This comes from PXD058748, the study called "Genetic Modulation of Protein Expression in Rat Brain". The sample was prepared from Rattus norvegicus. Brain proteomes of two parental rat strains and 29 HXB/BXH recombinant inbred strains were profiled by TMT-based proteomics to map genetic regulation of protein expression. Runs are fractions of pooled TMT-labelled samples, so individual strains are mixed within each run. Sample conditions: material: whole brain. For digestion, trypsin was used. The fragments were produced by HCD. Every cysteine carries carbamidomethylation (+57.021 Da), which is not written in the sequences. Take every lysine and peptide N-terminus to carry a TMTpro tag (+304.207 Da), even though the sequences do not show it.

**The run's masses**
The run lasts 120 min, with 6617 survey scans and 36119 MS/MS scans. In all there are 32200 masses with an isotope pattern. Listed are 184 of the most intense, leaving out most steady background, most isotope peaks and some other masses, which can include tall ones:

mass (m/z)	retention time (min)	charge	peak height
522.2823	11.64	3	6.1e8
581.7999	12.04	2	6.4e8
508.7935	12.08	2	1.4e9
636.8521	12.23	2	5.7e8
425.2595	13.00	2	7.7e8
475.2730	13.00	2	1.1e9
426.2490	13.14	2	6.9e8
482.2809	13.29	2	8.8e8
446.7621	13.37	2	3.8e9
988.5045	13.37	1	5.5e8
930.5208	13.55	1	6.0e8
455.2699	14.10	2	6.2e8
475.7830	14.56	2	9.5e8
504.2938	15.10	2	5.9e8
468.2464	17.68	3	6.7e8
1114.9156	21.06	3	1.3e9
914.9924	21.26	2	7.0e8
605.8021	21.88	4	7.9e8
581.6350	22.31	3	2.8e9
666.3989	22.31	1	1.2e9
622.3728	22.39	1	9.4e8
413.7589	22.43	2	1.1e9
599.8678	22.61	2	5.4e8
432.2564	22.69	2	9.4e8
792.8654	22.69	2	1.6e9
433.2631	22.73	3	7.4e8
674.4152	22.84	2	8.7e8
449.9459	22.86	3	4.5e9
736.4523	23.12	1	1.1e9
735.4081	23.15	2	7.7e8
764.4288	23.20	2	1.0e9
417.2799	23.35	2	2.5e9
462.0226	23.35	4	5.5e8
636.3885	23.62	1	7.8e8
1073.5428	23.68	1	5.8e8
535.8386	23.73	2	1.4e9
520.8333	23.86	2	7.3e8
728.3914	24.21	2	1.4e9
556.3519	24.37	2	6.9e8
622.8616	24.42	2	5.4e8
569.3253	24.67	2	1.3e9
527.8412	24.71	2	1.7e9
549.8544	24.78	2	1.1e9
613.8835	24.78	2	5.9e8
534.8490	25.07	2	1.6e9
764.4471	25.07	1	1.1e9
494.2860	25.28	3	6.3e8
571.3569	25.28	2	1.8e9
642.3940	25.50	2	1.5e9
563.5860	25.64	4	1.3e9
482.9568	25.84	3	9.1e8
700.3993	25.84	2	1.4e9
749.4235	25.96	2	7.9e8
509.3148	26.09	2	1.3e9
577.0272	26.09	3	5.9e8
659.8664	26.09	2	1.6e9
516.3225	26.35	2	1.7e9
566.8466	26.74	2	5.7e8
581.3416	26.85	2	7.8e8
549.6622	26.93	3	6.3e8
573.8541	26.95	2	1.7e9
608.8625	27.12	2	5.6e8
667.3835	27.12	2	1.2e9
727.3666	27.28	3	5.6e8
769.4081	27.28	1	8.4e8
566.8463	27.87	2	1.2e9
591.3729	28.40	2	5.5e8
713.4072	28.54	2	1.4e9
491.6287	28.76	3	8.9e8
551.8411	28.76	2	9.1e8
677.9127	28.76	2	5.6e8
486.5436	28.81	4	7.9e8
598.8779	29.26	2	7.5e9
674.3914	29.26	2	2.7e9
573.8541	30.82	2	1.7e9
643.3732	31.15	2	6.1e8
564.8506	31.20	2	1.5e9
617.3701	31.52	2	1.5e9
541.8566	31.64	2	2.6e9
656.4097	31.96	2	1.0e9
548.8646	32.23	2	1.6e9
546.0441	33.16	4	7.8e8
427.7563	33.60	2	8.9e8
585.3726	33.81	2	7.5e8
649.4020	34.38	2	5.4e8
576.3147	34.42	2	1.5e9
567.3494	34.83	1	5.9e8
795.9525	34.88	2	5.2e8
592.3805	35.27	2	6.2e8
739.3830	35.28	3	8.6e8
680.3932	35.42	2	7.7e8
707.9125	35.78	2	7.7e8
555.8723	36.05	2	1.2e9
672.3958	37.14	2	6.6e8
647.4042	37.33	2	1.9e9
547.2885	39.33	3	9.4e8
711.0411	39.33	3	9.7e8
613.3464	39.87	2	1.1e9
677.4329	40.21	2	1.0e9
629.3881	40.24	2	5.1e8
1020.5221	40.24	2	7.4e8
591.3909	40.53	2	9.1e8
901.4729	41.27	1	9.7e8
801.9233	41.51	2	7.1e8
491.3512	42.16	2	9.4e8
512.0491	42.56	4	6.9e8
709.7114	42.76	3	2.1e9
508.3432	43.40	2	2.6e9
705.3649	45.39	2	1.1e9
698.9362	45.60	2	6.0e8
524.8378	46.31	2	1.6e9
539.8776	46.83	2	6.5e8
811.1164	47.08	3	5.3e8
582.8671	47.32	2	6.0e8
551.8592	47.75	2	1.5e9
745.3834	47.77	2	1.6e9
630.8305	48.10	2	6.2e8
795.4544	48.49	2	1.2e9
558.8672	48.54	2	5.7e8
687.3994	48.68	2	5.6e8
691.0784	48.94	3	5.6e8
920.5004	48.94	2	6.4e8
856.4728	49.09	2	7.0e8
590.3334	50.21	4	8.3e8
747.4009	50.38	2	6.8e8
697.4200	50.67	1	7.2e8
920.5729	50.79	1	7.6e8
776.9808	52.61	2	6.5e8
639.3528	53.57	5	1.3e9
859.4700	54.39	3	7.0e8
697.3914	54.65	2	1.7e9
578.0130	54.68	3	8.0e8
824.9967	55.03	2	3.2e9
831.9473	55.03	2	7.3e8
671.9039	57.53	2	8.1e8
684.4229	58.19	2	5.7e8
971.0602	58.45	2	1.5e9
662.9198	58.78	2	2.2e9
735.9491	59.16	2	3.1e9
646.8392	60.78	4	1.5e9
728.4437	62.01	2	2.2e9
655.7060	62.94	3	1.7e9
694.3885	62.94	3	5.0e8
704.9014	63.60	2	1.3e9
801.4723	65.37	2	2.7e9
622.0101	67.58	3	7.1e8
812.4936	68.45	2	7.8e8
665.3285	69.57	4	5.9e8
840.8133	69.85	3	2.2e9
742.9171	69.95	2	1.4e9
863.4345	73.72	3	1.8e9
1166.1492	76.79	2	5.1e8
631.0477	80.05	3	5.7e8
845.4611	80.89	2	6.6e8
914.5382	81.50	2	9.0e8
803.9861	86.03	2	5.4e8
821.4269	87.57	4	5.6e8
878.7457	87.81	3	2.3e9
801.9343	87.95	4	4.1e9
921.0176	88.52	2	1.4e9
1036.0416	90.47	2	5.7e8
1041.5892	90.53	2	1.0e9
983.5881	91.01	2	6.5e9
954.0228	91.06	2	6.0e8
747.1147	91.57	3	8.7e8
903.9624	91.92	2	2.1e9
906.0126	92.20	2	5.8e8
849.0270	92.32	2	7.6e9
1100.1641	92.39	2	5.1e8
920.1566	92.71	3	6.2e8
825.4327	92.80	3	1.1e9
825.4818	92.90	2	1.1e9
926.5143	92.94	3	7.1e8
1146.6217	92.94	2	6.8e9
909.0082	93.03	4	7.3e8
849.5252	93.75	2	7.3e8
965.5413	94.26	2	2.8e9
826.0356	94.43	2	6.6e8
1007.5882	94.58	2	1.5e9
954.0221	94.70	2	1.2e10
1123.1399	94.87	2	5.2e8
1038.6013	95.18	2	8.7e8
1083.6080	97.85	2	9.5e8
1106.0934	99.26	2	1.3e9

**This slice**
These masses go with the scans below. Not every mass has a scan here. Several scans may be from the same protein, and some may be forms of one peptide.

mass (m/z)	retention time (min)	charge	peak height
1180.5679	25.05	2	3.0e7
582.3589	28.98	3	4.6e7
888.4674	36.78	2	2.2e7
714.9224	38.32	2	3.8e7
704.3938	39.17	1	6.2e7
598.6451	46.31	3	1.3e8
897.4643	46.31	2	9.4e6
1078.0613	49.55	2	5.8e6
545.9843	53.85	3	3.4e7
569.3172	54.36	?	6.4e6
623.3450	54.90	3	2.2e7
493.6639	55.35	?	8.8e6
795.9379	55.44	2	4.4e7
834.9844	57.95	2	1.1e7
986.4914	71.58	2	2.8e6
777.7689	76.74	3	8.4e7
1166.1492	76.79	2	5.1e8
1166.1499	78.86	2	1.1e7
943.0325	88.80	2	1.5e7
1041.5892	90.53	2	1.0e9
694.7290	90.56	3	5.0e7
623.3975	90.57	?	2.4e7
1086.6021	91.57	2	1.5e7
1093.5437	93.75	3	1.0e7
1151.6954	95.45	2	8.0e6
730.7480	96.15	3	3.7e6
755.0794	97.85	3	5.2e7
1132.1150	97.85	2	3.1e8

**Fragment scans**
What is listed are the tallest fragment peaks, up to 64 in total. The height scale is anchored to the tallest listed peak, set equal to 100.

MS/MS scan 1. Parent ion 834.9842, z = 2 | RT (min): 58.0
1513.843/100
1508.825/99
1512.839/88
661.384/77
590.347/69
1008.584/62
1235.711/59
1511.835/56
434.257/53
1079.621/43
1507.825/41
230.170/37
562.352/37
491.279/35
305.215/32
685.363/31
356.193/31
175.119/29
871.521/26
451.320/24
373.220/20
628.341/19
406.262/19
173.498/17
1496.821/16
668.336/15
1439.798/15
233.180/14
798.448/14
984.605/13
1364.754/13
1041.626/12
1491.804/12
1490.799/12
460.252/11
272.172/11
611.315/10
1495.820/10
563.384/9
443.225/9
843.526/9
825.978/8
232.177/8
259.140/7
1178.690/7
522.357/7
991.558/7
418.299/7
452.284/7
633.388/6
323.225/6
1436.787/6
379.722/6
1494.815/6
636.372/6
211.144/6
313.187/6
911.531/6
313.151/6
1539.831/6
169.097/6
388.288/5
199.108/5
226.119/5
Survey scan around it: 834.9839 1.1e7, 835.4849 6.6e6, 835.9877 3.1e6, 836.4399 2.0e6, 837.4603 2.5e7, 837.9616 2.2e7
Call: EGVAPLLGPASPTR
Confidence: 99%
Could also be: -
Peak identities: 175.119 is y1; 373.220 is y3; 460.252 is y4; 628.341 is y6; 685.363 is y7; 798.448 is y8; 911.531 is y9; 1008.584 is y10; 1079.621 is y11; 1178.690 is y12; 1235.711 is y13; 434.257 is b1; 491.279 is b2; 590.347 is b3; 661.384 is b4; 871.521 is b6; 984.605 is b7; 1041.626 is b8; 259.140 is y2-17; 356.193 is y3-17; 443.225 is y4-17; 611.315 is y6-17; 668.336 is y7-17; 991.558 is y10-17; 406.262 is a1; 562.352 is a3; 633.388 is a4; 843.526 is a6; 825.978 is precursor-18^2; 169.097 is AP internal; 199.108 is PT internal; 211.144 is PL internal; 226.119 is GPA internal; 313.151 is GPAS internal; 305.215 is cleaved tag

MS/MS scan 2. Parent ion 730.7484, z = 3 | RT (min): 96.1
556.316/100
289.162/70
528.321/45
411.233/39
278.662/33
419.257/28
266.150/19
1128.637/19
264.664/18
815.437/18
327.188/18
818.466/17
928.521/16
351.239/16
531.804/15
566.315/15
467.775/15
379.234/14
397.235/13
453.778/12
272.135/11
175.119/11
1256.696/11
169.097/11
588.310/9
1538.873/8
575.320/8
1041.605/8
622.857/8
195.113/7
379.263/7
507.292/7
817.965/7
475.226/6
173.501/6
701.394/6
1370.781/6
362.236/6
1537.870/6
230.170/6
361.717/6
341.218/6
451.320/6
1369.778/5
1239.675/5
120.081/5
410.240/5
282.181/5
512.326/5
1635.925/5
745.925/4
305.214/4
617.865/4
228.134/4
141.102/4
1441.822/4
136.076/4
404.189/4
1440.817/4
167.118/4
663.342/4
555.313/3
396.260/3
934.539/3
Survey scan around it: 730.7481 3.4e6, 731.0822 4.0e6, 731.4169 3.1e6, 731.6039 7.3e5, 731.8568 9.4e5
Call: GGHPPAIQSLINLLADNR
Confidence: 99%
Could also be: -
Peak identities: 175.119 is y1; 289.162 is y2; 404.189 is y3; 475.226 is y4; 588.310 is y5; 701.394 is y6; 815.437 is y7; 928.521 is y8; 1041.605 is y9; 1128.637 is y10; 1256.696 is y11; 1369.778 is y12; 1440.817 is y13; 1537.870 is y14; 817.965 is y15^2; 362.236 is b1; 419.257 is b2; 556.316 is b3; 278.662 is b3^2; 327.188 is b4^2; 411.233 is b6^2; 934.539 is b7; 467.775 is b7^2; 531.804 is b8^2; 575.320 is b9^2; 272.135 is y2-17; 1239.675 is y11-17; 566.315 is b9-18^2; 622.857 is b10-18^2; 528.321 is a3; 141.102 is PA-28 internal; 167.118 is PP-28 internal; 169.097 is PA internal; 195.113 is PP internal; 228.134 is IN internal; 266.150 is PPA internal; 282.181 is PAI internal; 341.218 is LIN internal; 379.234 is PPAI internal; 410.240 is PAIQ internal; 507.292 is PPAIQ internal; 305.214 is cleaved tag; 1370.781 is y12 M+1; 1441.822 is y13 M+1; 1538.873 is y14 M+1

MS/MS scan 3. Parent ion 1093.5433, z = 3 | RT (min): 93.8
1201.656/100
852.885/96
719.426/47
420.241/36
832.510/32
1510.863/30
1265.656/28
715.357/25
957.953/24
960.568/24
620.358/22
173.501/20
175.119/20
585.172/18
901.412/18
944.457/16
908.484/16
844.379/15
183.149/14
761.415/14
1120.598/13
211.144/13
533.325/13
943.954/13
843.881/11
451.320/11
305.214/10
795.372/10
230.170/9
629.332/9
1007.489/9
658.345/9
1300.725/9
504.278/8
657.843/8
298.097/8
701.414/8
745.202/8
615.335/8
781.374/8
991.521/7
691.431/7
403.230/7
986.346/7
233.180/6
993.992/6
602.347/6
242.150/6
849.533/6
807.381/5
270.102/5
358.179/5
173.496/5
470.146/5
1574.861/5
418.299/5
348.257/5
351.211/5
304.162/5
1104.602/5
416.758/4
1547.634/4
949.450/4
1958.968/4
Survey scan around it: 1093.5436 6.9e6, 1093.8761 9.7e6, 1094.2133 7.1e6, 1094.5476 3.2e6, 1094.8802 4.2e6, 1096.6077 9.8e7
Call: DISVLQCHGDCDPLVPLM(ox)FGSLTVER
Confidence: 99%
Could also be: -
Peak identities: 175.119 is y1; 304.162 is y2; 403.230 is y3; 504.278 is y4; 761.415 is y7; 908.484 is y8; 1265.656 is y11; 1574.861 is y14; 420.241 is b1; 533.325 is b2; 620.358 is b3; 719.426 is b4; 832.510 is b5; 960.568 is b6; 1120.598 is b7; 629.332 is b8^2; 657.843 is b9^2; 715.357 is b10^2; 795.372 is b11^2; 852.885 is b12^2; 901.412 is b13^2; 957.953 is b14^2; 1007.489 is b15^2; 991.521 is y9-64; 1104.602 is y10-64; 1201.656 is y11-64; 1300.725 is y12-64; 1510.863 is y14-64; 602.347 is b3-18; 701.414 is b4-18; 843.881 is b12-18^2; 844.379 is b12-17^2; 949.450 is b14-17^2; 691.431 is a4; 183.149 is PL-28 internal; 211.144 is PL internal; 242.150 is LQ internal; 270.102 is CH-28 internal; 298.097 is CH internal; 358.179 is PLM(ox) internal; 470.146 is CHGD internal; 305.214 is cleaved tag; 658.345 is b9^2 M+1

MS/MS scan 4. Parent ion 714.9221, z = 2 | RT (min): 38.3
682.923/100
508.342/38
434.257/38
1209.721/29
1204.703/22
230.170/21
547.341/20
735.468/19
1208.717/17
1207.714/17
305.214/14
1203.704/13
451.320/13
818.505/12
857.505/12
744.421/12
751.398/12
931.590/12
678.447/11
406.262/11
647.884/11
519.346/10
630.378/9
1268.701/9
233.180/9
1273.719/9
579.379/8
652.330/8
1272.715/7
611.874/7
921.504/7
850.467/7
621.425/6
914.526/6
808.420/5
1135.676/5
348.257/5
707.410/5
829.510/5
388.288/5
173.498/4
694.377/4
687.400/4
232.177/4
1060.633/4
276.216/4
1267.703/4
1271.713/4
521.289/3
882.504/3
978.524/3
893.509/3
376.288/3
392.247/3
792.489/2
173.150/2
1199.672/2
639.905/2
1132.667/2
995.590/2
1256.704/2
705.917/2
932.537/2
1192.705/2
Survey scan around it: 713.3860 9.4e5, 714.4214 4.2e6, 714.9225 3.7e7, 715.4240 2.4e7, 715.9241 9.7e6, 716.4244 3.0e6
Call: ELM(ox)GGIGK
Confidence: 99%
Could also be: -
Peak identities: 451.320 is y1; 508.342 is y2; 621.425 is y3; 678.447 is y4; 735.468 is y5; 882.504 is y6; 995.590 is y7; 434.257 is b1; 547.341 is b2; 694.377 is b3; 751.398 is b4; 808.420 is b5; 921.504 is b6; 978.524 is b7; 818.505 is y6-64; 931.590 is y7-64; 630.378 is b3-64; 687.400 is b4-64; 744.421 is b5-64; 857.505 is b6-64; 914.526 is b7-64; 406.262 is a1; 519.346 is a2; 893.509 is a6; 682.923 is precursor-64^2; 705.917 is precursor-18^2; 305.214 is cleaved tag

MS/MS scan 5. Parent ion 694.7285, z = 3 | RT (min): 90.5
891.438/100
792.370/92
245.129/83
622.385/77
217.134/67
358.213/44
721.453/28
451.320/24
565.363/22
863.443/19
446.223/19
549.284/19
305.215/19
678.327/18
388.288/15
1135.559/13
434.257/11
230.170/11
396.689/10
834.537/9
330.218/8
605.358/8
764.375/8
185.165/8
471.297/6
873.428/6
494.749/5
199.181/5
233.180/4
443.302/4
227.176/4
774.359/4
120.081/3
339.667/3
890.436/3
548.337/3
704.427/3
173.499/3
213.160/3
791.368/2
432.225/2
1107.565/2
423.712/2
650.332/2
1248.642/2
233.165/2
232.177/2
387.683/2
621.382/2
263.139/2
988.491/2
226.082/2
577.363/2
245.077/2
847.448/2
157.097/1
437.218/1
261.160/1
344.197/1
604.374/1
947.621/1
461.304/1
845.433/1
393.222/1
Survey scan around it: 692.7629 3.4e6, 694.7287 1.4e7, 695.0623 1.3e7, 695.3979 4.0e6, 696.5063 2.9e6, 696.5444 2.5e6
Call: EDENVPFLLVGNK
Confidence: 99%
Could also be: -
Peak identities: 451.320 is y1; 565.363 is y2; 622.385 is y3; 721.453 is y4; 834.537 is y5; 947.621 is y6; 434.257 is b1; 549.284 is b2; 678.327 is b3; 792.370 is b4; 891.438 is b5; 988.491 is b6; 1135.559 is b7; 1248.642 is b8; 548.337 is y2-17; 604.374 is y3-18; 605.358 is y3-17; 704.427 is y4-17; 774.359 is b4-18; 873.428 is b5-18; 650.332 is a3; 764.375 is a4; 863.443 is a5; 1107.565 is a7; 157.097 is VG internal; 185.165 is LV-28 internal; 199.181 is LL-28 internal; 213.160 is LV internal; 217.134 is PF-28 internal; 227.176 is LL internal; 233.165 is FL-28 internal; 245.077 is DE internal; 245.129 is PF internal; 261.160 is FL internal; 344.197 is VPF internal; 358.213 is PFL internal; 471.297 is PFLL internal; 120.081 is imm(F); 305.215 is cleaved tag

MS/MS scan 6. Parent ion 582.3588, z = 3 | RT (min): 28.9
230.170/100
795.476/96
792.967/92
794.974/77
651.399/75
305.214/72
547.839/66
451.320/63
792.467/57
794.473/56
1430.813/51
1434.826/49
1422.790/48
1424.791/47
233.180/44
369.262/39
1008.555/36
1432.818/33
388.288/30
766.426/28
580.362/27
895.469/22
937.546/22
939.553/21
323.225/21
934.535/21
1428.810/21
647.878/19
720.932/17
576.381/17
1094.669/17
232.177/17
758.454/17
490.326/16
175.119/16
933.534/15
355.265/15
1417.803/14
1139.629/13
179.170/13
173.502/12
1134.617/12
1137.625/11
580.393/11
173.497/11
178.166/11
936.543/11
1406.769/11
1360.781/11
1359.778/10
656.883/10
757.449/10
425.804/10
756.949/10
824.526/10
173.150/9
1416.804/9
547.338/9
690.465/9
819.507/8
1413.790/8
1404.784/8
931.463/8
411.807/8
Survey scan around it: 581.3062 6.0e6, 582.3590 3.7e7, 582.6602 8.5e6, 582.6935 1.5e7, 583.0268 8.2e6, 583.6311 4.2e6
Call: KLEDAEK
Confidence: 99%
Could also be: -
Peak identities: 451.320 is y1; 580.362 is y2; 651.399 is y3; 766.426 is y4; 895.469 is y5; 1008.555 is y6; 369.262 is b1^2; 425.804 is b2^2; 490.326 is b3^2; 1094.669 is b4; 547.839 is b4^2; 647.878 is b6^2; 305.214 is cleaved tag

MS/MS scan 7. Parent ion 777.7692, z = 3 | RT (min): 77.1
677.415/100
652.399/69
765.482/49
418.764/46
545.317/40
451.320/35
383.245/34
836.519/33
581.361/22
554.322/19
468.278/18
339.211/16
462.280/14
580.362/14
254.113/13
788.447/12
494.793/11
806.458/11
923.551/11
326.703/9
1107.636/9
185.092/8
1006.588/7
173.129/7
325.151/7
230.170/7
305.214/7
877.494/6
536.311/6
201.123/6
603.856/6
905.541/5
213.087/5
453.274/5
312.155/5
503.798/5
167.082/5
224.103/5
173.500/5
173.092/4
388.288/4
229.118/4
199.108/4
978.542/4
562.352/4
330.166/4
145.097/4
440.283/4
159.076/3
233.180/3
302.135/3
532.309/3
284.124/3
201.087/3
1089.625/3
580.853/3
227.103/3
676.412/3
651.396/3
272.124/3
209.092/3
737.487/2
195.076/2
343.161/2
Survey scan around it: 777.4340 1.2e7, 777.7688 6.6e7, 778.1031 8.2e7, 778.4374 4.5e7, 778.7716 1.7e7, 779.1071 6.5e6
Call: YIAIASTTVETAEPEK
Confidence: 99%
Could also be: -
Peak identities: 451.320 is y1; 580.362 is y2; 677.415 is y3; 339.211 is y3^2; 806.458 is y4; 877.494 is y5; 978.542 is y6; 468.278 is b1; 581.361 is b2; 652.399 is b3; 765.482 is b4; 836.519 is b5; 923.551 is b6; 562.352 is y2-18; 788.447 is y4-18; 905.541 is b6-18; 1006.588 is b7-18; 1107.636 is b8-18; 440.283 is a1; 737.487 is a4; 145.097 is TA-28 internal; 159.076 is AS internal; 173.092 is TA internal; 173.129 is TV-28 internal; 199.108 is EP-28 internal; 201.087 is AE internal; 201.123 is TV internal; 209.092 is EP-18 internal; 227.103 is EP internal; 229.118 is VE internal; 284.124 is ETA-18 internal; 302.135 is ETA internal; 312.155 is TVE-18 internal; 330.166 is TVE internal; 305.214 is cleaved tag

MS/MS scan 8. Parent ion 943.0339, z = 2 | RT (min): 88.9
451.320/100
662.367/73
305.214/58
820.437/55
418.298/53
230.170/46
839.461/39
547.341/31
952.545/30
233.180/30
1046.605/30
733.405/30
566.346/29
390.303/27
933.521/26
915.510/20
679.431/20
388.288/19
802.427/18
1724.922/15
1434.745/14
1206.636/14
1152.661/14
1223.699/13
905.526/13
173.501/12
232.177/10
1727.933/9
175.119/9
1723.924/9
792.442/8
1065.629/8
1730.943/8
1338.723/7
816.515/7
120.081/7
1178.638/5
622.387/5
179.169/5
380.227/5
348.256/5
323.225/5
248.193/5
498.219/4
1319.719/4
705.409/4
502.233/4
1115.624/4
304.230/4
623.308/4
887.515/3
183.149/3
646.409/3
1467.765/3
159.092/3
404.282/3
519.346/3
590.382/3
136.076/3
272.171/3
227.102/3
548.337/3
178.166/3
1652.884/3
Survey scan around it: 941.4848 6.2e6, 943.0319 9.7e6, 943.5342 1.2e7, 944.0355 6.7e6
Call: LEDASILCLDK
Confidence: 99%
Could also be: -
Peak identities: 451.320 is y1; 566.346 is y2; 679.431 is y3; 839.461 is y4; 952.545 is y5; 1065.629 is y6; 1152.661 is y7; 1223.699 is y8; 1338.723 is y9; 1467.765 is y10; 418.298 is b1; 547.341 is b2; 662.367 is b3; 733.405 is b4; 820.437 is b5; 933.521 is b6; 1046.605 is b7; 1206.636 is b8; 1319.719 is b9; 1434.745 is b10; 548.337 is y2-18; 802.427 is b5-18; 915.510 is b6-18; 390.303 is a1; 519.346 is a2; 705.409 is a4; 792.442 is a5; 905.526 is a6; 1178.638 is a8; 502.233 is LCLD internal; 305.214 is cleaved tag

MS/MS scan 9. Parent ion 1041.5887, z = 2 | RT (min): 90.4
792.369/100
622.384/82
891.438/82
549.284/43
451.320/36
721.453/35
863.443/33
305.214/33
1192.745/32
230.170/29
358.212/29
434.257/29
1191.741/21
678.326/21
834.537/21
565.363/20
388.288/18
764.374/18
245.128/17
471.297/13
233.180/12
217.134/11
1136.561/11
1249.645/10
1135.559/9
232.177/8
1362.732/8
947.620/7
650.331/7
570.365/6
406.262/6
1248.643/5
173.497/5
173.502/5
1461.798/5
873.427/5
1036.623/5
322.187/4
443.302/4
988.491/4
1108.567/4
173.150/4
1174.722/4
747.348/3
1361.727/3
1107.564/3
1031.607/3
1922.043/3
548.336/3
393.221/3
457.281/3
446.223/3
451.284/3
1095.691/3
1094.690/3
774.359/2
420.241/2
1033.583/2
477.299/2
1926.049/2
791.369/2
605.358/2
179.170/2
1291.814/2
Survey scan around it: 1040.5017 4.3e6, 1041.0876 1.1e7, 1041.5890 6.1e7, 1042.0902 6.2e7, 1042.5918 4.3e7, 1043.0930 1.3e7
Same neutral mass as scan 5, at another charge and at about the same time. Shared peaks include that scan's b7, b8, y1, y2, y3, y4, y5 and y6.
Call: EDENVPFLLVGNK
Confidence: 99%
Could also be: -
Peak identities: 451.320 is y1; 565.363 is y2; 622.384 is y3; 721.453 is y4; 834.537 is y5; 947.620 is y6; 1094.690 is y7; 1191.741 is y8; 434.257 is b1; 549.284 is b2; 678.326 is b3; 792.369 is b4; 891.438 is b5; 988.491 is b6; 1135.559 is b7; 1248.643 is b8; 1361.727 is b9; 548.336 is y2-17; 605.358 is y3-17; 1174.722 is y8-17; 774.359 is b4-18; 873.427 is b5-18; 406.262 is a1; 650.331 is a3; 764.374 is a4; 863.443 is a5; 1107.564 is a7; 217.134 is PF-28 internal; 245.128 is PF internal; 358.212 is PFL internal; 457.281 is VPFL internal; 471.297 is PFLL internal; 570.365 is PFLLV internal; 305.214 is cleaved tag; 1095.691 is y7 M+1; 1108.567 is a7 M+1; 1136.561 is b7 M+1

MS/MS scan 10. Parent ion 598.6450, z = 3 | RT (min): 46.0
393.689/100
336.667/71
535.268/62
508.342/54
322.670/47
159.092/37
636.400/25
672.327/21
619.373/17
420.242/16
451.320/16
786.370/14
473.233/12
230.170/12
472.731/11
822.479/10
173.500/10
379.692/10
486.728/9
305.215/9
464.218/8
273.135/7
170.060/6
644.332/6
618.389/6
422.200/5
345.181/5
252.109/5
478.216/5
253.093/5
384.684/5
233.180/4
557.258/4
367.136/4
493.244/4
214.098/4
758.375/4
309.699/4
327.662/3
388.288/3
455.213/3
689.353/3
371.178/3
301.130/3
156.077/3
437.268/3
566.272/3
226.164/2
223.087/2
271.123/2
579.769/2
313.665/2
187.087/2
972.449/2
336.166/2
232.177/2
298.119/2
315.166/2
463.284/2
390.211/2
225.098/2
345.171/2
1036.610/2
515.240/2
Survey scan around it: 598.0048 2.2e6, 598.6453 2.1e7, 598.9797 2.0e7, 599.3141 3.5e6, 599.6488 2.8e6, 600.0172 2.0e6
Call: DDHNWWQGK
Confidence: 99%
Could also be: -
Peak identities: 451.320 is y1; 226.164 is y1^2; 508.342 is y2; 636.400 is y3; 822.479 is y4; 420.242 is b1; 535.268 is b2; 672.327 is b3; 336.667 is b3^2; 786.370 is b4; 393.689 is b4^2; 972.449 is b5; 486.728 is b5^2; 579.769 is b6^2; 618.389 is y3-18; 619.373 is y3-17; 327.662 is b3-18^2; 384.684 is b4-18^2; 478.216 is b5-17^2; 644.332 is a3; 758.375 is a4; 225.098 is DH-28 internal; 252.109 is HN internal; 253.093 is DH internal; 273.135 is NW-28 internal; 301.130 is NW internal; 367.136 is DHN internal; 159.092 is imm(W); 305.215 is cleaved tag

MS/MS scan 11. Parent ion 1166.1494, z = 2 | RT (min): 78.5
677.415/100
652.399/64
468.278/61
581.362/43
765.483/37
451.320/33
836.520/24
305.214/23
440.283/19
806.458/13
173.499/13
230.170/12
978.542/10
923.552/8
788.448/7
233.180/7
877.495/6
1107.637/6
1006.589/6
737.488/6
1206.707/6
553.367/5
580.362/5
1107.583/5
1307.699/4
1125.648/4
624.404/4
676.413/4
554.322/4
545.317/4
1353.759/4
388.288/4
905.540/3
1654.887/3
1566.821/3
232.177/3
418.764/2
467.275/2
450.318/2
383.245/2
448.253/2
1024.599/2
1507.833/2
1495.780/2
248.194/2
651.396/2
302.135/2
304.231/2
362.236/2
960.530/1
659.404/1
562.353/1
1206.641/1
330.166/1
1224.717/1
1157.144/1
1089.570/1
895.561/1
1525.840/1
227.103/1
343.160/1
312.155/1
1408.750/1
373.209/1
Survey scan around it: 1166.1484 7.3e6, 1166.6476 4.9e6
Same neutral mass as scan 7, at another charge. The peaks in common include that scan's b5, b6, y1, y2, y3, y4, y5 and y6.
Call: YIAIASTTVETAEPEK
Confidence: 99%
Could also be: -
Peak identities: 451.320 is y1; 580.362 is y2; 677.415 is y3; 806.458 is y4; 877.495 is y5; 978.542 is y6; 1107.583 is y7; 1307.699 is y9; 1408.750 is y10; 1495.780 is y11; 1566.821 is y12; 468.278 is b1; 581.362 is b2; 652.399 is b3; 765.483 is b4; 836.520 is b5; 923.552 is b6; 1024.599 is b7; 1125.648 is b8; 1224.717 is b9; 1353.759 is b10; 1525.840 is b12; 1654.887 is b13; 562.353 is y2-18; 659.404 is y3-18; 788.448 is y4-18; 960.530 is y6-18; 1089.570 is y7-18; 905.540 is b6-18; 1006.589 is b7-18; 1107.637 is b8-18; 1206.707 is b9-18; 1507.833 is b12-18; 440.283 is a1; 553.367 is a2; 624.404 is a3; 737.488 is a4; 895.561 is a6; 1157.144 is precursor-18^2; 227.103 is EP internal; 302.135 is ETA internal; 312.155 is TVE-18 internal; 330.166 is TVE internal; 373.209 is IAST internal; 305.214 is cleaved tag

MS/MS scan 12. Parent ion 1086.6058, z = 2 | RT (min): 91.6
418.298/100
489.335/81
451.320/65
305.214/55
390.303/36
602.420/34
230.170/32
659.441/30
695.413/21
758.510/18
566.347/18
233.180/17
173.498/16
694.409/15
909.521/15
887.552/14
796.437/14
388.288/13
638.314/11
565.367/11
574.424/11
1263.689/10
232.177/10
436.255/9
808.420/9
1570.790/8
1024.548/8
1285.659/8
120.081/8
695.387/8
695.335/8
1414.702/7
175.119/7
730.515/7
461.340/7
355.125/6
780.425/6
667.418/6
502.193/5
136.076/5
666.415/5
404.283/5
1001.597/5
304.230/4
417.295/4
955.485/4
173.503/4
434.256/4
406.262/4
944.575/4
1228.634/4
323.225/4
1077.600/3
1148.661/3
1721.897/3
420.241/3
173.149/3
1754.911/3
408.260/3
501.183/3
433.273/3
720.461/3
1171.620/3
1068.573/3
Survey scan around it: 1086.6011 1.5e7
Call: LAIGVEGGFDLTEDK
Confidence: 99%
Could also be: -
Peak identities: 451.320 is y1; 566.347 is y2; 695.387 is y3; 796.437 is y4; 909.521 is y5; 1024.548 is y6; 1171.620 is y7; 1228.634 is y8; 1285.659 is y9; 1414.702 is y10; 1570.790 is y12; 1754.911 is y14; 418.298 is b1; 489.335 is b2; 602.420 is b3; 659.441 is b4; 758.510 is b5; 887.552 is b6; 944.575 is b7; 1001.597 is b8; 1148.661 is b9; 1263.689 is b10; 1721.897 is b14; 390.303 is a1; 461.340 is a2; 574.424 is a3; 730.515 is a5; 1077.600 is precursor-18^2; 120.081 is imm(F); 305.214 is cleaved tag

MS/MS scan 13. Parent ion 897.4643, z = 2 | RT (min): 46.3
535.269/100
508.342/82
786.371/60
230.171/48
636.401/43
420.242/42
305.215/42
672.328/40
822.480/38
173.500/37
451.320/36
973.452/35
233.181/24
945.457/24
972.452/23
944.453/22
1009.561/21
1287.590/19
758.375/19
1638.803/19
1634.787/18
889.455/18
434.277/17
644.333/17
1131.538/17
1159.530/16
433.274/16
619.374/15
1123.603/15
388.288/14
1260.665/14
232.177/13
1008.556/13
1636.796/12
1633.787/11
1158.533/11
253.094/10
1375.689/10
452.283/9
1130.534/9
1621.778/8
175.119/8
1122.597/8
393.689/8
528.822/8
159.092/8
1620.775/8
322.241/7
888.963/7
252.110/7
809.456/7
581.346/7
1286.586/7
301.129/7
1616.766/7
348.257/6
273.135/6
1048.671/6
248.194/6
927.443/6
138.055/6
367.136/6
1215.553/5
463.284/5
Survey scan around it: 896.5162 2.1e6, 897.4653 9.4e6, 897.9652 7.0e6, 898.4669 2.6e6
Same neutral mass as scan 10, at another charge and at about the same time. The peaks in common include that scan's b3, b4, b4^2, b5, y1, y2, y3 and y4.
Call: DDHNWWQGK
Confidence: 99%
Could also be: -
Peak identities: 451.320 is y1; 508.342 is y2; 636.401 is y3; 822.480 is y4; 1008.556 is y5; 1122.597 is y6; 420.242 is b1; 535.269 is b2; 672.328 is b3; 786.371 is b4; 393.689 is b4^2; 972.452 is b5; 1158.533 is b6; 1286.586 is b7; 619.374 is y3-17; 644.333 is a3; 758.375 is a4; 944.453 is a5; 1130.534 is a6; 252.110 is HN internal; 253.094 is DH internal; 273.135 is NW-28 internal; 301.129 is NW internal; 367.136 is DHN internal; 159.092 is imm(W); 305.215 is cleaved tag; 945.457 is a5 M+1

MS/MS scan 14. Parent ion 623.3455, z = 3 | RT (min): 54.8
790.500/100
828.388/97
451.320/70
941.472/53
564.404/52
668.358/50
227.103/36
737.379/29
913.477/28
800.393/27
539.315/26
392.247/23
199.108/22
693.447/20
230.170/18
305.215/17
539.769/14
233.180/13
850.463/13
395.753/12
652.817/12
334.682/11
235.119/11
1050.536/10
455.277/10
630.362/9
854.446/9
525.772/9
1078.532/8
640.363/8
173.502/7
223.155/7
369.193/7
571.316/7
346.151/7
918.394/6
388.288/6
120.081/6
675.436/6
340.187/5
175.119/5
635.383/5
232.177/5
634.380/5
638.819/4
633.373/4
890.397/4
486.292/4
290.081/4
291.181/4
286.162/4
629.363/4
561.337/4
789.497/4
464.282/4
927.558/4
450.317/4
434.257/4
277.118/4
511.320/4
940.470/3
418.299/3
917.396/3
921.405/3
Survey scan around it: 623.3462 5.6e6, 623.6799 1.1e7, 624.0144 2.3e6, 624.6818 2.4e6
Call: SFECLHPEIK
Confidence: 99%
Could also be: -
Peak identities: 451.320 is y1; 564.404 is y2; 693.447 is y3; 790.500 is y4; 395.753 is y4^2; 927.558 is y5; 464.282 is y5^2; 392.247 is b1; 539.315 is b2; 668.358 is b3; 828.388 is b4; 941.472 is b5; 1078.532 is b6; 539.769 is b6^2; 652.817 is b8^2; 675.436 is y3-18; 455.277 is y5-18^2; 511.320 is a2; 640.363 is a3; 800.393 is a4; 913.477 is a5; 1050.536 is a6; 199.108 is PE-28 internal; 227.103 is PE internal; 235.119 is HP internal; 277.118 is FE internal; 290.081 is EC internal; 340.187 is PEI internal; 120.081 is imm(F); 305.215 is cleaved tag

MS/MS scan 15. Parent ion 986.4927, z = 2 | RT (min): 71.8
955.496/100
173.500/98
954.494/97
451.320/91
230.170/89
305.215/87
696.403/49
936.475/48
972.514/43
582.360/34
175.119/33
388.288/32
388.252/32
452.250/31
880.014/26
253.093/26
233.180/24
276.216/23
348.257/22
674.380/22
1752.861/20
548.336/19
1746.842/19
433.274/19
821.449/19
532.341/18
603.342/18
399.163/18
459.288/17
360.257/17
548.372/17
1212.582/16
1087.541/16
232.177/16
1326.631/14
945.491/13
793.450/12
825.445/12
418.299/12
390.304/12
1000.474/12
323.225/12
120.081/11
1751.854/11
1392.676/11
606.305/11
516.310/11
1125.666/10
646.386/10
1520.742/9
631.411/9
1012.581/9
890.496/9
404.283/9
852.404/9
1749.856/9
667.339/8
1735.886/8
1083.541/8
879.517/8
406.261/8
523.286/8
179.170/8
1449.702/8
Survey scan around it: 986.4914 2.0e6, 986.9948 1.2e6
Call: M(ox)AGSAFDFENMK
Confidence: 99%
Could also be: -
Peak identities: 451.320 is y1; 582.360 is y2; 696.403 is y3; 825.445 is y4; 972.514 is y5; 1087.541 is y6; 1392.676 is y9; 1449.702 is y10; 1520.742 is y11; 452.250 is b1; 523.286 is b2; 667.339 is b4; 1000.474 is b7; 955.496 is y5-17; 459.288 is b2-64; 516.310 is b3-64; 603.342 is b4-64; 674.380 is b5-64; 821.449 is b6-64; 936.475 is b7-64; 1083.541 is b8-64; 1212.582 is b9-64; 1326.631 is b10-64; 954.494 is precursor-64^2; 120.081 is imm(F); 305.215 is cleaved tag

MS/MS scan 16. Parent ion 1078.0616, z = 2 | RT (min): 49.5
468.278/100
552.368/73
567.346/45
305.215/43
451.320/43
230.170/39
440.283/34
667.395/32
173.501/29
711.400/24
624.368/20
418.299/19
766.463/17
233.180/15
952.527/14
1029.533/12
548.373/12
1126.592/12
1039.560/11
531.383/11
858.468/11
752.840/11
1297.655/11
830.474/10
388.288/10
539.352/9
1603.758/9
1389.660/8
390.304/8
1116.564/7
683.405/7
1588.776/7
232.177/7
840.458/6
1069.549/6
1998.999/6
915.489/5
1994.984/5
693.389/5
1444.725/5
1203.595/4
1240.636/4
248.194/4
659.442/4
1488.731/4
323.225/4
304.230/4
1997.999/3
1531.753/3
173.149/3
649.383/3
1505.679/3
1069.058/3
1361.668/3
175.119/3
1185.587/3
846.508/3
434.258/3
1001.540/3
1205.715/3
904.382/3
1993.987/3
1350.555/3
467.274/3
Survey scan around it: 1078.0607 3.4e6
Call: YVGSFGNSSGEVDTK
Confidence: 99%
Could also be: -
Peak identities: 451.320 is y1; 552.368 is y2; 667.395 is y3; 766.463 is y4; 952.527 is y6; 1039.560 is y7; 1126.592 is y8; 1240.636 is y9; 1297.655 is y10; 1444.725 is y11; 1531.753 is y12; 1588.776 is y13; 468.278 is b1; 567.346 is b2; 624.368 is b3; 711.400 is b4; 858.468 is b5; 915.489 is b6; 1029.533 is b7; 1116.564 is b8; 1203.595 is b9; 1389.660 is b11; 1488.731 is b12; 1603.758 is b13; 649.383 is y3-18; 693.389 is b4-18; 840.458 is b5-18; 1185.587 is b9-18; 440.283 is a1; 539.352 is a2; 683.405 is a4; 830.474 is a5; 1001.540 is a7; 1361.668 is a11; 1069.058 is precursor-18^2; 1069.549 is precursor-17^2; 305.215 is cleaved tag

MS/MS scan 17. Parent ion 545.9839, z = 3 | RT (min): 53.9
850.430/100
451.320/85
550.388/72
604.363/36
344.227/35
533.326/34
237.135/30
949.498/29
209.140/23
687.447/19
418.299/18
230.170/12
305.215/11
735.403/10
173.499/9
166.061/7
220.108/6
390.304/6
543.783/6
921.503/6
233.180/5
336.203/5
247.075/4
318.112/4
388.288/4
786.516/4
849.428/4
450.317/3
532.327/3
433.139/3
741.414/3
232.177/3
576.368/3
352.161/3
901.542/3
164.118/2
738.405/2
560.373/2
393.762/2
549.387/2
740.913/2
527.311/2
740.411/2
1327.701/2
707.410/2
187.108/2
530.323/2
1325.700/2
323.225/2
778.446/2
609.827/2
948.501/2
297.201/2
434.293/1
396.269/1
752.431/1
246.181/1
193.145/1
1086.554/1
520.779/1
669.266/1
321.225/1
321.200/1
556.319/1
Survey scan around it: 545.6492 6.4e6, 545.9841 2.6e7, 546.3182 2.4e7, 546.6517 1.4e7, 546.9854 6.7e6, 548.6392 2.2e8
Call: IDAMDVHVK
Confidence: 99%
Could also be: -
Peak identities: 451.320 is y1; 550.388 is y2; 687.447 is y3; 344.227 is y3^2; 786.516 is y4; 393.762 is y4^2; 901.542 is y5; 609.827 is y8^2; 418.299 is b1; 533.326 is b2; 604.363 is b3; 735.403 is b4; 850.430 is b5; 949.498 is b6; 1086.554 is b7; 543.783 is b7^2; 434.293 is y1-17; 390.304 is a1; 576.368 is a3; 707.410 is a4; 921.503 is a6; 209.140 is VH-28 internal; 237.135 is VH internal; 247.075 is MD internal; 318.112 is DAM internal; 336.203 is VHV internal; 352.161 is DVH internal; 433.139 is DAMD internal; 305.215 is cleaved tag

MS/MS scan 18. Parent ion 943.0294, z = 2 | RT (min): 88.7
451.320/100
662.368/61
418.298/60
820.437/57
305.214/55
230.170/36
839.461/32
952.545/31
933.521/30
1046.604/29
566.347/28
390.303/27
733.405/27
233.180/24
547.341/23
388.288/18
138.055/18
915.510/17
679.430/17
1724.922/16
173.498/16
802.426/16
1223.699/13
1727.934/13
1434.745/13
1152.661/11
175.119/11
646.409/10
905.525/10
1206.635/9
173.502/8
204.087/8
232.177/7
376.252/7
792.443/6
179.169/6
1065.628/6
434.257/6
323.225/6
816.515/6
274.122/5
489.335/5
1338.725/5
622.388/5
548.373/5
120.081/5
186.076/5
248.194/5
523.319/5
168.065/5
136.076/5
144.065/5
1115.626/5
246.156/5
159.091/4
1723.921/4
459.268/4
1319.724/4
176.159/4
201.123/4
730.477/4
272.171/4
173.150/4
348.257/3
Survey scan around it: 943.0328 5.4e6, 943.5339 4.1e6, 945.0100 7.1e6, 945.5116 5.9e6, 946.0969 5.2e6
The same precursor as scan 8 and at about the same time. Recurring here: that scan's y2, y3, y4, y5, y6, y7, y8 and y9.
Call: LEDASILCLDK
Confidence: 99%
Could also be: -
Peak identities: 451.320 is y1; 566.347 is y2; 679.430 is y3; 839.461 is y4; 952.545 is y5; 1065.628 is y6; 1152.661 is y7; 1223.699 is y8; 1338.725 is y9; 418.298 is b1; 547.341 is b2; 662.368 is b3; 733.405 is b4; 820.437 is b5; 933.521 is b6; 1046.604 is b7; 1206.635 is b8; 1319.724 is b9; 1434.745 is b10; 802.426 is b5-18; 915.510 is b6-18; 390.303 is a1; 792.443 is a5; 905.525 is a6; 201.123 is SI internal; 274.122 is LC internal; 305.214 is cleaved tag

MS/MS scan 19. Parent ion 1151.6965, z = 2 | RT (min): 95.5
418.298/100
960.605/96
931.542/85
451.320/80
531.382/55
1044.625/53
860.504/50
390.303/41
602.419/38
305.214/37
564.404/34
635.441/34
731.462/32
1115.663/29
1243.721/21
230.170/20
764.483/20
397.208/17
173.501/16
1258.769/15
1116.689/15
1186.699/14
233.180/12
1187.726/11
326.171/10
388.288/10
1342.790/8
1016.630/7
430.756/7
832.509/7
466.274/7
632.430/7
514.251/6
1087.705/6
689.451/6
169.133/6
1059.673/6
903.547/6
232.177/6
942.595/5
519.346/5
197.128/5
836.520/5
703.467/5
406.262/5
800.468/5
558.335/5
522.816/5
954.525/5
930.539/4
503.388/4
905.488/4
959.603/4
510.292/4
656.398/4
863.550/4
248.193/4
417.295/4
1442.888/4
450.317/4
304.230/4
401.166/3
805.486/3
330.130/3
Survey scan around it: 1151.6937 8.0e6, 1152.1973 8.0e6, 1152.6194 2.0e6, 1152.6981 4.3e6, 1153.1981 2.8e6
Call: IIAEEAIAAGVPVEALK
Confidence: 99%
Could also be: -
Peak identities: 451.320 is y1; 564.404 is y2; 635.441 is y3; 764.483 is y4; 863.550 is y5; 960.605 is y6; 1059.673 is y7; 1116.689 is y8; 1187.726 is y9; 1258.769 is y10; 1442.888 is y12; 418.298 is b1; 531.382 is b2; 602.419 is b3; 731.462 is b4; 860.504 is b5; 931.542 is b6; 1044.625 is b7; 1115.663 is b8; 1186.699 is b9; 1243.721 is b10; 1342.790 is b11; 942.595 is y6-18; 390.303 is a1; 503.388 is a2; 703.467 is a4; 832.509 is a5; 903.547 is a6; 1016.630 is a7; 169.133 is VP-28 internal; 197.128 is VP internal; 326.171 is PVE internal; 330.130 is AEE internal; 397.208 is PVEA internal; 401.166 is AEEA internal; 510.292 is PVEAL internal; 305.214 is cleaved tag

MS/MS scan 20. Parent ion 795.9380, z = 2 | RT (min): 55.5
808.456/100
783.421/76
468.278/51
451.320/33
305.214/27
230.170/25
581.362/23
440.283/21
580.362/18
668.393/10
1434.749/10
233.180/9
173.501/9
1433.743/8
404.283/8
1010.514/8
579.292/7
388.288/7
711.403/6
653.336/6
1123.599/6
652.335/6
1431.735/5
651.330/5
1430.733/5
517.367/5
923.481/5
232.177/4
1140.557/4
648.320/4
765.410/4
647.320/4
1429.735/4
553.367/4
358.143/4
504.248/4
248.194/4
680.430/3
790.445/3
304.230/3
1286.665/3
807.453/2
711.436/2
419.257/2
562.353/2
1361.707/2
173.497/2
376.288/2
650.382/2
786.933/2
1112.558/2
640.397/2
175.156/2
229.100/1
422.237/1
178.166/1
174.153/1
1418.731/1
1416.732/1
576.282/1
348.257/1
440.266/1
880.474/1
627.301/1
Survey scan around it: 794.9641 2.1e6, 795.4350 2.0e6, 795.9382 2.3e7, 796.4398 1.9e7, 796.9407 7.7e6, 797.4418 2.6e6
Call: YLSDPMEK
Confidence: 99%
Could also be: -
Peak identities: 451.320 is y1; 580.362 is y2; 711.403 is y3; 808.456 is y4; 923.481 is y5; 1010.514 is y6; 1123.599 is y7; 468.278 is b1; 581.362 is b2; 668.393 is b3; 783.421 is b4; 880.474 is b5; 1140.557 is b7; 562.353 is y2-18; 790.445 is y4-18; 650.382 is b3-18; 765.410 is b4-18; 440.283 is a1; 553.367 is a2; 640.397 is a3; 1112.558 is a7; 786.933 is precursor-18^2; 229.100 is PM internal; 358.143 is PME internal; 305.214 is cleaved tag

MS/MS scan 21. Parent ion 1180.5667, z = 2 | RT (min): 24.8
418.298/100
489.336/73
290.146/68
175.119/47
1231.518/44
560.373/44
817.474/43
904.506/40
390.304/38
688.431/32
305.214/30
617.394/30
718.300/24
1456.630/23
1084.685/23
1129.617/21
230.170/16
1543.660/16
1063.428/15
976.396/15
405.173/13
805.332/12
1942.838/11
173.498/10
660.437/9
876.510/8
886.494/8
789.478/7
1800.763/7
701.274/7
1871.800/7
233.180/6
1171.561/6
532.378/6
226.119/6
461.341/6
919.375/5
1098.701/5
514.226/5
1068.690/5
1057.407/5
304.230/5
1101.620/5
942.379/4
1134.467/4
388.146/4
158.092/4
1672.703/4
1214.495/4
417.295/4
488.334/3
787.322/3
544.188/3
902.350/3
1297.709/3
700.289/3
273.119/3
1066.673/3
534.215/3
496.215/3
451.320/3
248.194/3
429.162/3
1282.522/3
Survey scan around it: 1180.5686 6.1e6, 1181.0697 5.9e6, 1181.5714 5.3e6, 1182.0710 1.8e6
Call: LAAGAESPQPASGNSPSEDDR
Confidence: 99%
Could also be: -
Peak identities: 175.119 is y1; 290.146 is y2; 405.173 is y3; 534.215 is y4; 718.300 is y6; 805.332 is y7; 919.375 is y8; 976.396 is y9; 1063.428 is y10; 1134.467 is y11; 1231.518 is y12; 1456.630 is y14; 1543.660 is y15; 1672.703 is y16; 1800.763 is y18; 1871.800 is y19; 1942.838 is y20; 418.298 is b1; 489.336 is b2; 560.373 is b3; 617.394 is b4; 688.431 is b5; 817.474 is b6; 904.506 is b7; 1129.617 is b9; 1297.709 is b11; 158.092 is y1-17; 273.119 is y2-17; 388.146 is y3-17; 700.289 is y6-18; 701.274 is y6-17; 787.322 is y7-18; 902.350 is y8-17; 1214.495 is y12-17; 886.494 is b7-18; 390.304 is a1; 461.341 is a2; 532.378 is a3; 660.437 is a5; 789.478 is a6; 876.510 is a7; 1101.620 is a9; 1171.561 is precursor-18^2; 226.119 is PQ internal; 429.162 is PSED internal; 514.226 is PASGNS internal; 544.188 is PSEDD internal; 305.214 is cleaved tag

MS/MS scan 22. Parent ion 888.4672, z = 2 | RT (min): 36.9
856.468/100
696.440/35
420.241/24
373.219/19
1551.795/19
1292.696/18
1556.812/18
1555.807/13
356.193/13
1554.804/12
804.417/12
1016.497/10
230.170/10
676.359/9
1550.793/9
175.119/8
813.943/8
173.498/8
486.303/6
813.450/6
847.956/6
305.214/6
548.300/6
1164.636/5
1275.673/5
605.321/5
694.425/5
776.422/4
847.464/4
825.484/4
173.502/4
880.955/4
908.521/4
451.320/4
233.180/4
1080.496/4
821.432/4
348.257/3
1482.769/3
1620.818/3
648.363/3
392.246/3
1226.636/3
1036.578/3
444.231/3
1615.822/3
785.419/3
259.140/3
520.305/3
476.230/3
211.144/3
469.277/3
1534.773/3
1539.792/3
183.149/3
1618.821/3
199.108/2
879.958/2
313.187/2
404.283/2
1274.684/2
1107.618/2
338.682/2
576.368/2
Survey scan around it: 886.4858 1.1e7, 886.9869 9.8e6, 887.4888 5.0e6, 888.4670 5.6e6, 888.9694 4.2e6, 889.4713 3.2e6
Call: DQGAQM(ox)EPLLPTR
Confidence: 99%
Could also be: -
Peak identities: 175.119 is y1; 373.219 is y3; 486.303 is y4; 696.440 is y6; 825.484 is y7; 420.241 is b1; 548.300 is b2; 605.321 is b3; 676.359 is b4; 804.417 is b5; 1080.496 is b7; 259.140 is y2-17; 356.193 is y3-17; 469.277 is y4-17; 908.521 is y8-64; 1036.578 is y9-64; 1107.618 is y10-64; 1164.636 is y11-64; 1292.696 is y12-64; 1016.497 is b7-64; 1226.636 is b9-64; 1482.769 is b11-18; 392.246 is a1; 520.305 is a2; 648.363 is a4; 776.422 is a5; 856.468 is precursor-64^2; 879.958 is precursor-17^2; 305.214 is cleaved tag

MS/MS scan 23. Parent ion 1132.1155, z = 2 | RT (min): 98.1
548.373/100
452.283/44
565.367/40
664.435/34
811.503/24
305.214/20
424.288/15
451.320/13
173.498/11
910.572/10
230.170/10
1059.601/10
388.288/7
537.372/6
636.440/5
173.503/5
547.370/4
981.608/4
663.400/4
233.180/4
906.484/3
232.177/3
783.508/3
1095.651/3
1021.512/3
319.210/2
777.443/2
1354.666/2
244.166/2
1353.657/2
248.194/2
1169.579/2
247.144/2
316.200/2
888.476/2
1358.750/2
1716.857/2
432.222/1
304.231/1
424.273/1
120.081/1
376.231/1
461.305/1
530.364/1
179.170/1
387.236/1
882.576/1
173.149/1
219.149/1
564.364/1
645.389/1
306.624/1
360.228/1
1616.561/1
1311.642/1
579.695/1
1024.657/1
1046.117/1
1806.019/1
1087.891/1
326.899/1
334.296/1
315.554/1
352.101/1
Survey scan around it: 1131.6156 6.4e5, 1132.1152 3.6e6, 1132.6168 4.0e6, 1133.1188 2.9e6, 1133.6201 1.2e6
Call: FLVFVANFDENDPK
Confidence: 99%
Could also be: -
Peak identities: 451.320 is y1; 548.373 is y2; 663.400 is y3; 777.443 is y4; 906.484 is y5; 1021.512 is y6; 1353.657 is y9; 452.283 is b1; 565.367 is b2; 664.435 is b3; 811.503 is b4; 910.572 is b5; 981.608 is b6; 1095.651 is b7; 530.364 is y2-18; 645.389 is y3-18; 888.476 is y5-18; 424.288 is a1; 537.372 is a2; 636.440 is a3; 783.508 is a4; 882.576 is a5; 219.149 is VF-28 internal; 247.144 is VF internal; 360.228 is LVF internal; 432.222 is FVAN internal; 120.081 is imm(F); 305.214 is cleaved tag; 1354.666 is y9 M+1

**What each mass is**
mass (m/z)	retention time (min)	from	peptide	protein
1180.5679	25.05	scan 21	LAAGAESPQPASGNSPSEDDR	Prkce
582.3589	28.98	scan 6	KLEDAEK	Slc4a10
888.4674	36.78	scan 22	DQGAQM(ox)EPLLPTR	Slc4a10
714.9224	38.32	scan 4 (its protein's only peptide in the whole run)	ELM(ox)GGIGK	Romo1 (rests on one peptide)
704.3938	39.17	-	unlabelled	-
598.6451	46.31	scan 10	DDHNWWQGK	Cask
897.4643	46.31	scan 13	DDHNWWQGK	Cask
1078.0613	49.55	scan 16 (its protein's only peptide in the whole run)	YVGSFGNSSGEVDTK	Cwf19l1 (rests on one peptide)
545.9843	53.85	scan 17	IDAMDVHVK	Lrp1
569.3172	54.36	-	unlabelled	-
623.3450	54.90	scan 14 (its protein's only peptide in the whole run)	SFECLHPEIK	Cfi (rests on one peptide)
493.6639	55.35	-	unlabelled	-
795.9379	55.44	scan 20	YLSDPMEK	Synpr
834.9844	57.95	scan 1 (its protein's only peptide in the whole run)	EGVAPLLGPASPTR	Itpkb (rests on one peptide)
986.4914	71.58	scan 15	M(ox)AGSAFDFENMK	Gdi1
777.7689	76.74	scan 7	YIAIASTTVETAEPEK	Gdi1
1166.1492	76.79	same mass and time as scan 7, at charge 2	YIAIASTTVETAEPEK	Gdi1
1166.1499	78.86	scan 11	YIAIASTTVETAEPEK	Gdi1
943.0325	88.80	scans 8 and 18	LEDASILCLDK	Guanylate cyclase soluble subunit alpha-1 (Q8CJD2)
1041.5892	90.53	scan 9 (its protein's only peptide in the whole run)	EDENVPFLLVGNK	Rala (rests on one peptide)
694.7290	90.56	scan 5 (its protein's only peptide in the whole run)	EDENVPFLLVGNK	Rala (rests on one peptide)
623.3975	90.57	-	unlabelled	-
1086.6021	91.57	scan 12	LAIGVEGGFDLTEDK	Usp5
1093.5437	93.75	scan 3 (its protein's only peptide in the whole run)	DISVLQCHGDCDPLVPLM(ox)FGSLTVER	Lypla1 (rests on one peptide)
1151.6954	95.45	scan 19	IIAEEAIAAGVPVEALK	Guanylate cyclase soluble subunit alpha-1 (Q8CJD2)
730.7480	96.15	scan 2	GGHPPAIQSLINLLADNR	Ncoa5
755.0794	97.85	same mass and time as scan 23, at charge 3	FLVFVANFDENDPK	Gdi1
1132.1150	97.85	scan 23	FLVFVANFDENDPK	Gdi1

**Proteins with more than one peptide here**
- Scans 6 and 22: 2 peptides of Sodium-driven chloride bicarbonate exchanger (Slc4a10, Q80ZA5). These scans cover residues 5-17 and 1045-1051 of its 1117 residues.
- Scans 7, 11, 15 and 23: 3 peptides of Rab GDP dissociation inhibitor alpha (Gdi1, P50398). These scans cover residues 143-156, 349-364 and 424-435 of its 447 residues.
- Scans 8, 18 and 19: 2 peptides of Guanylate cyclase soluble subunit alpha-1 (Q8CJD2). These scans cover residues 116-132 and 184-194 of its 704 residues.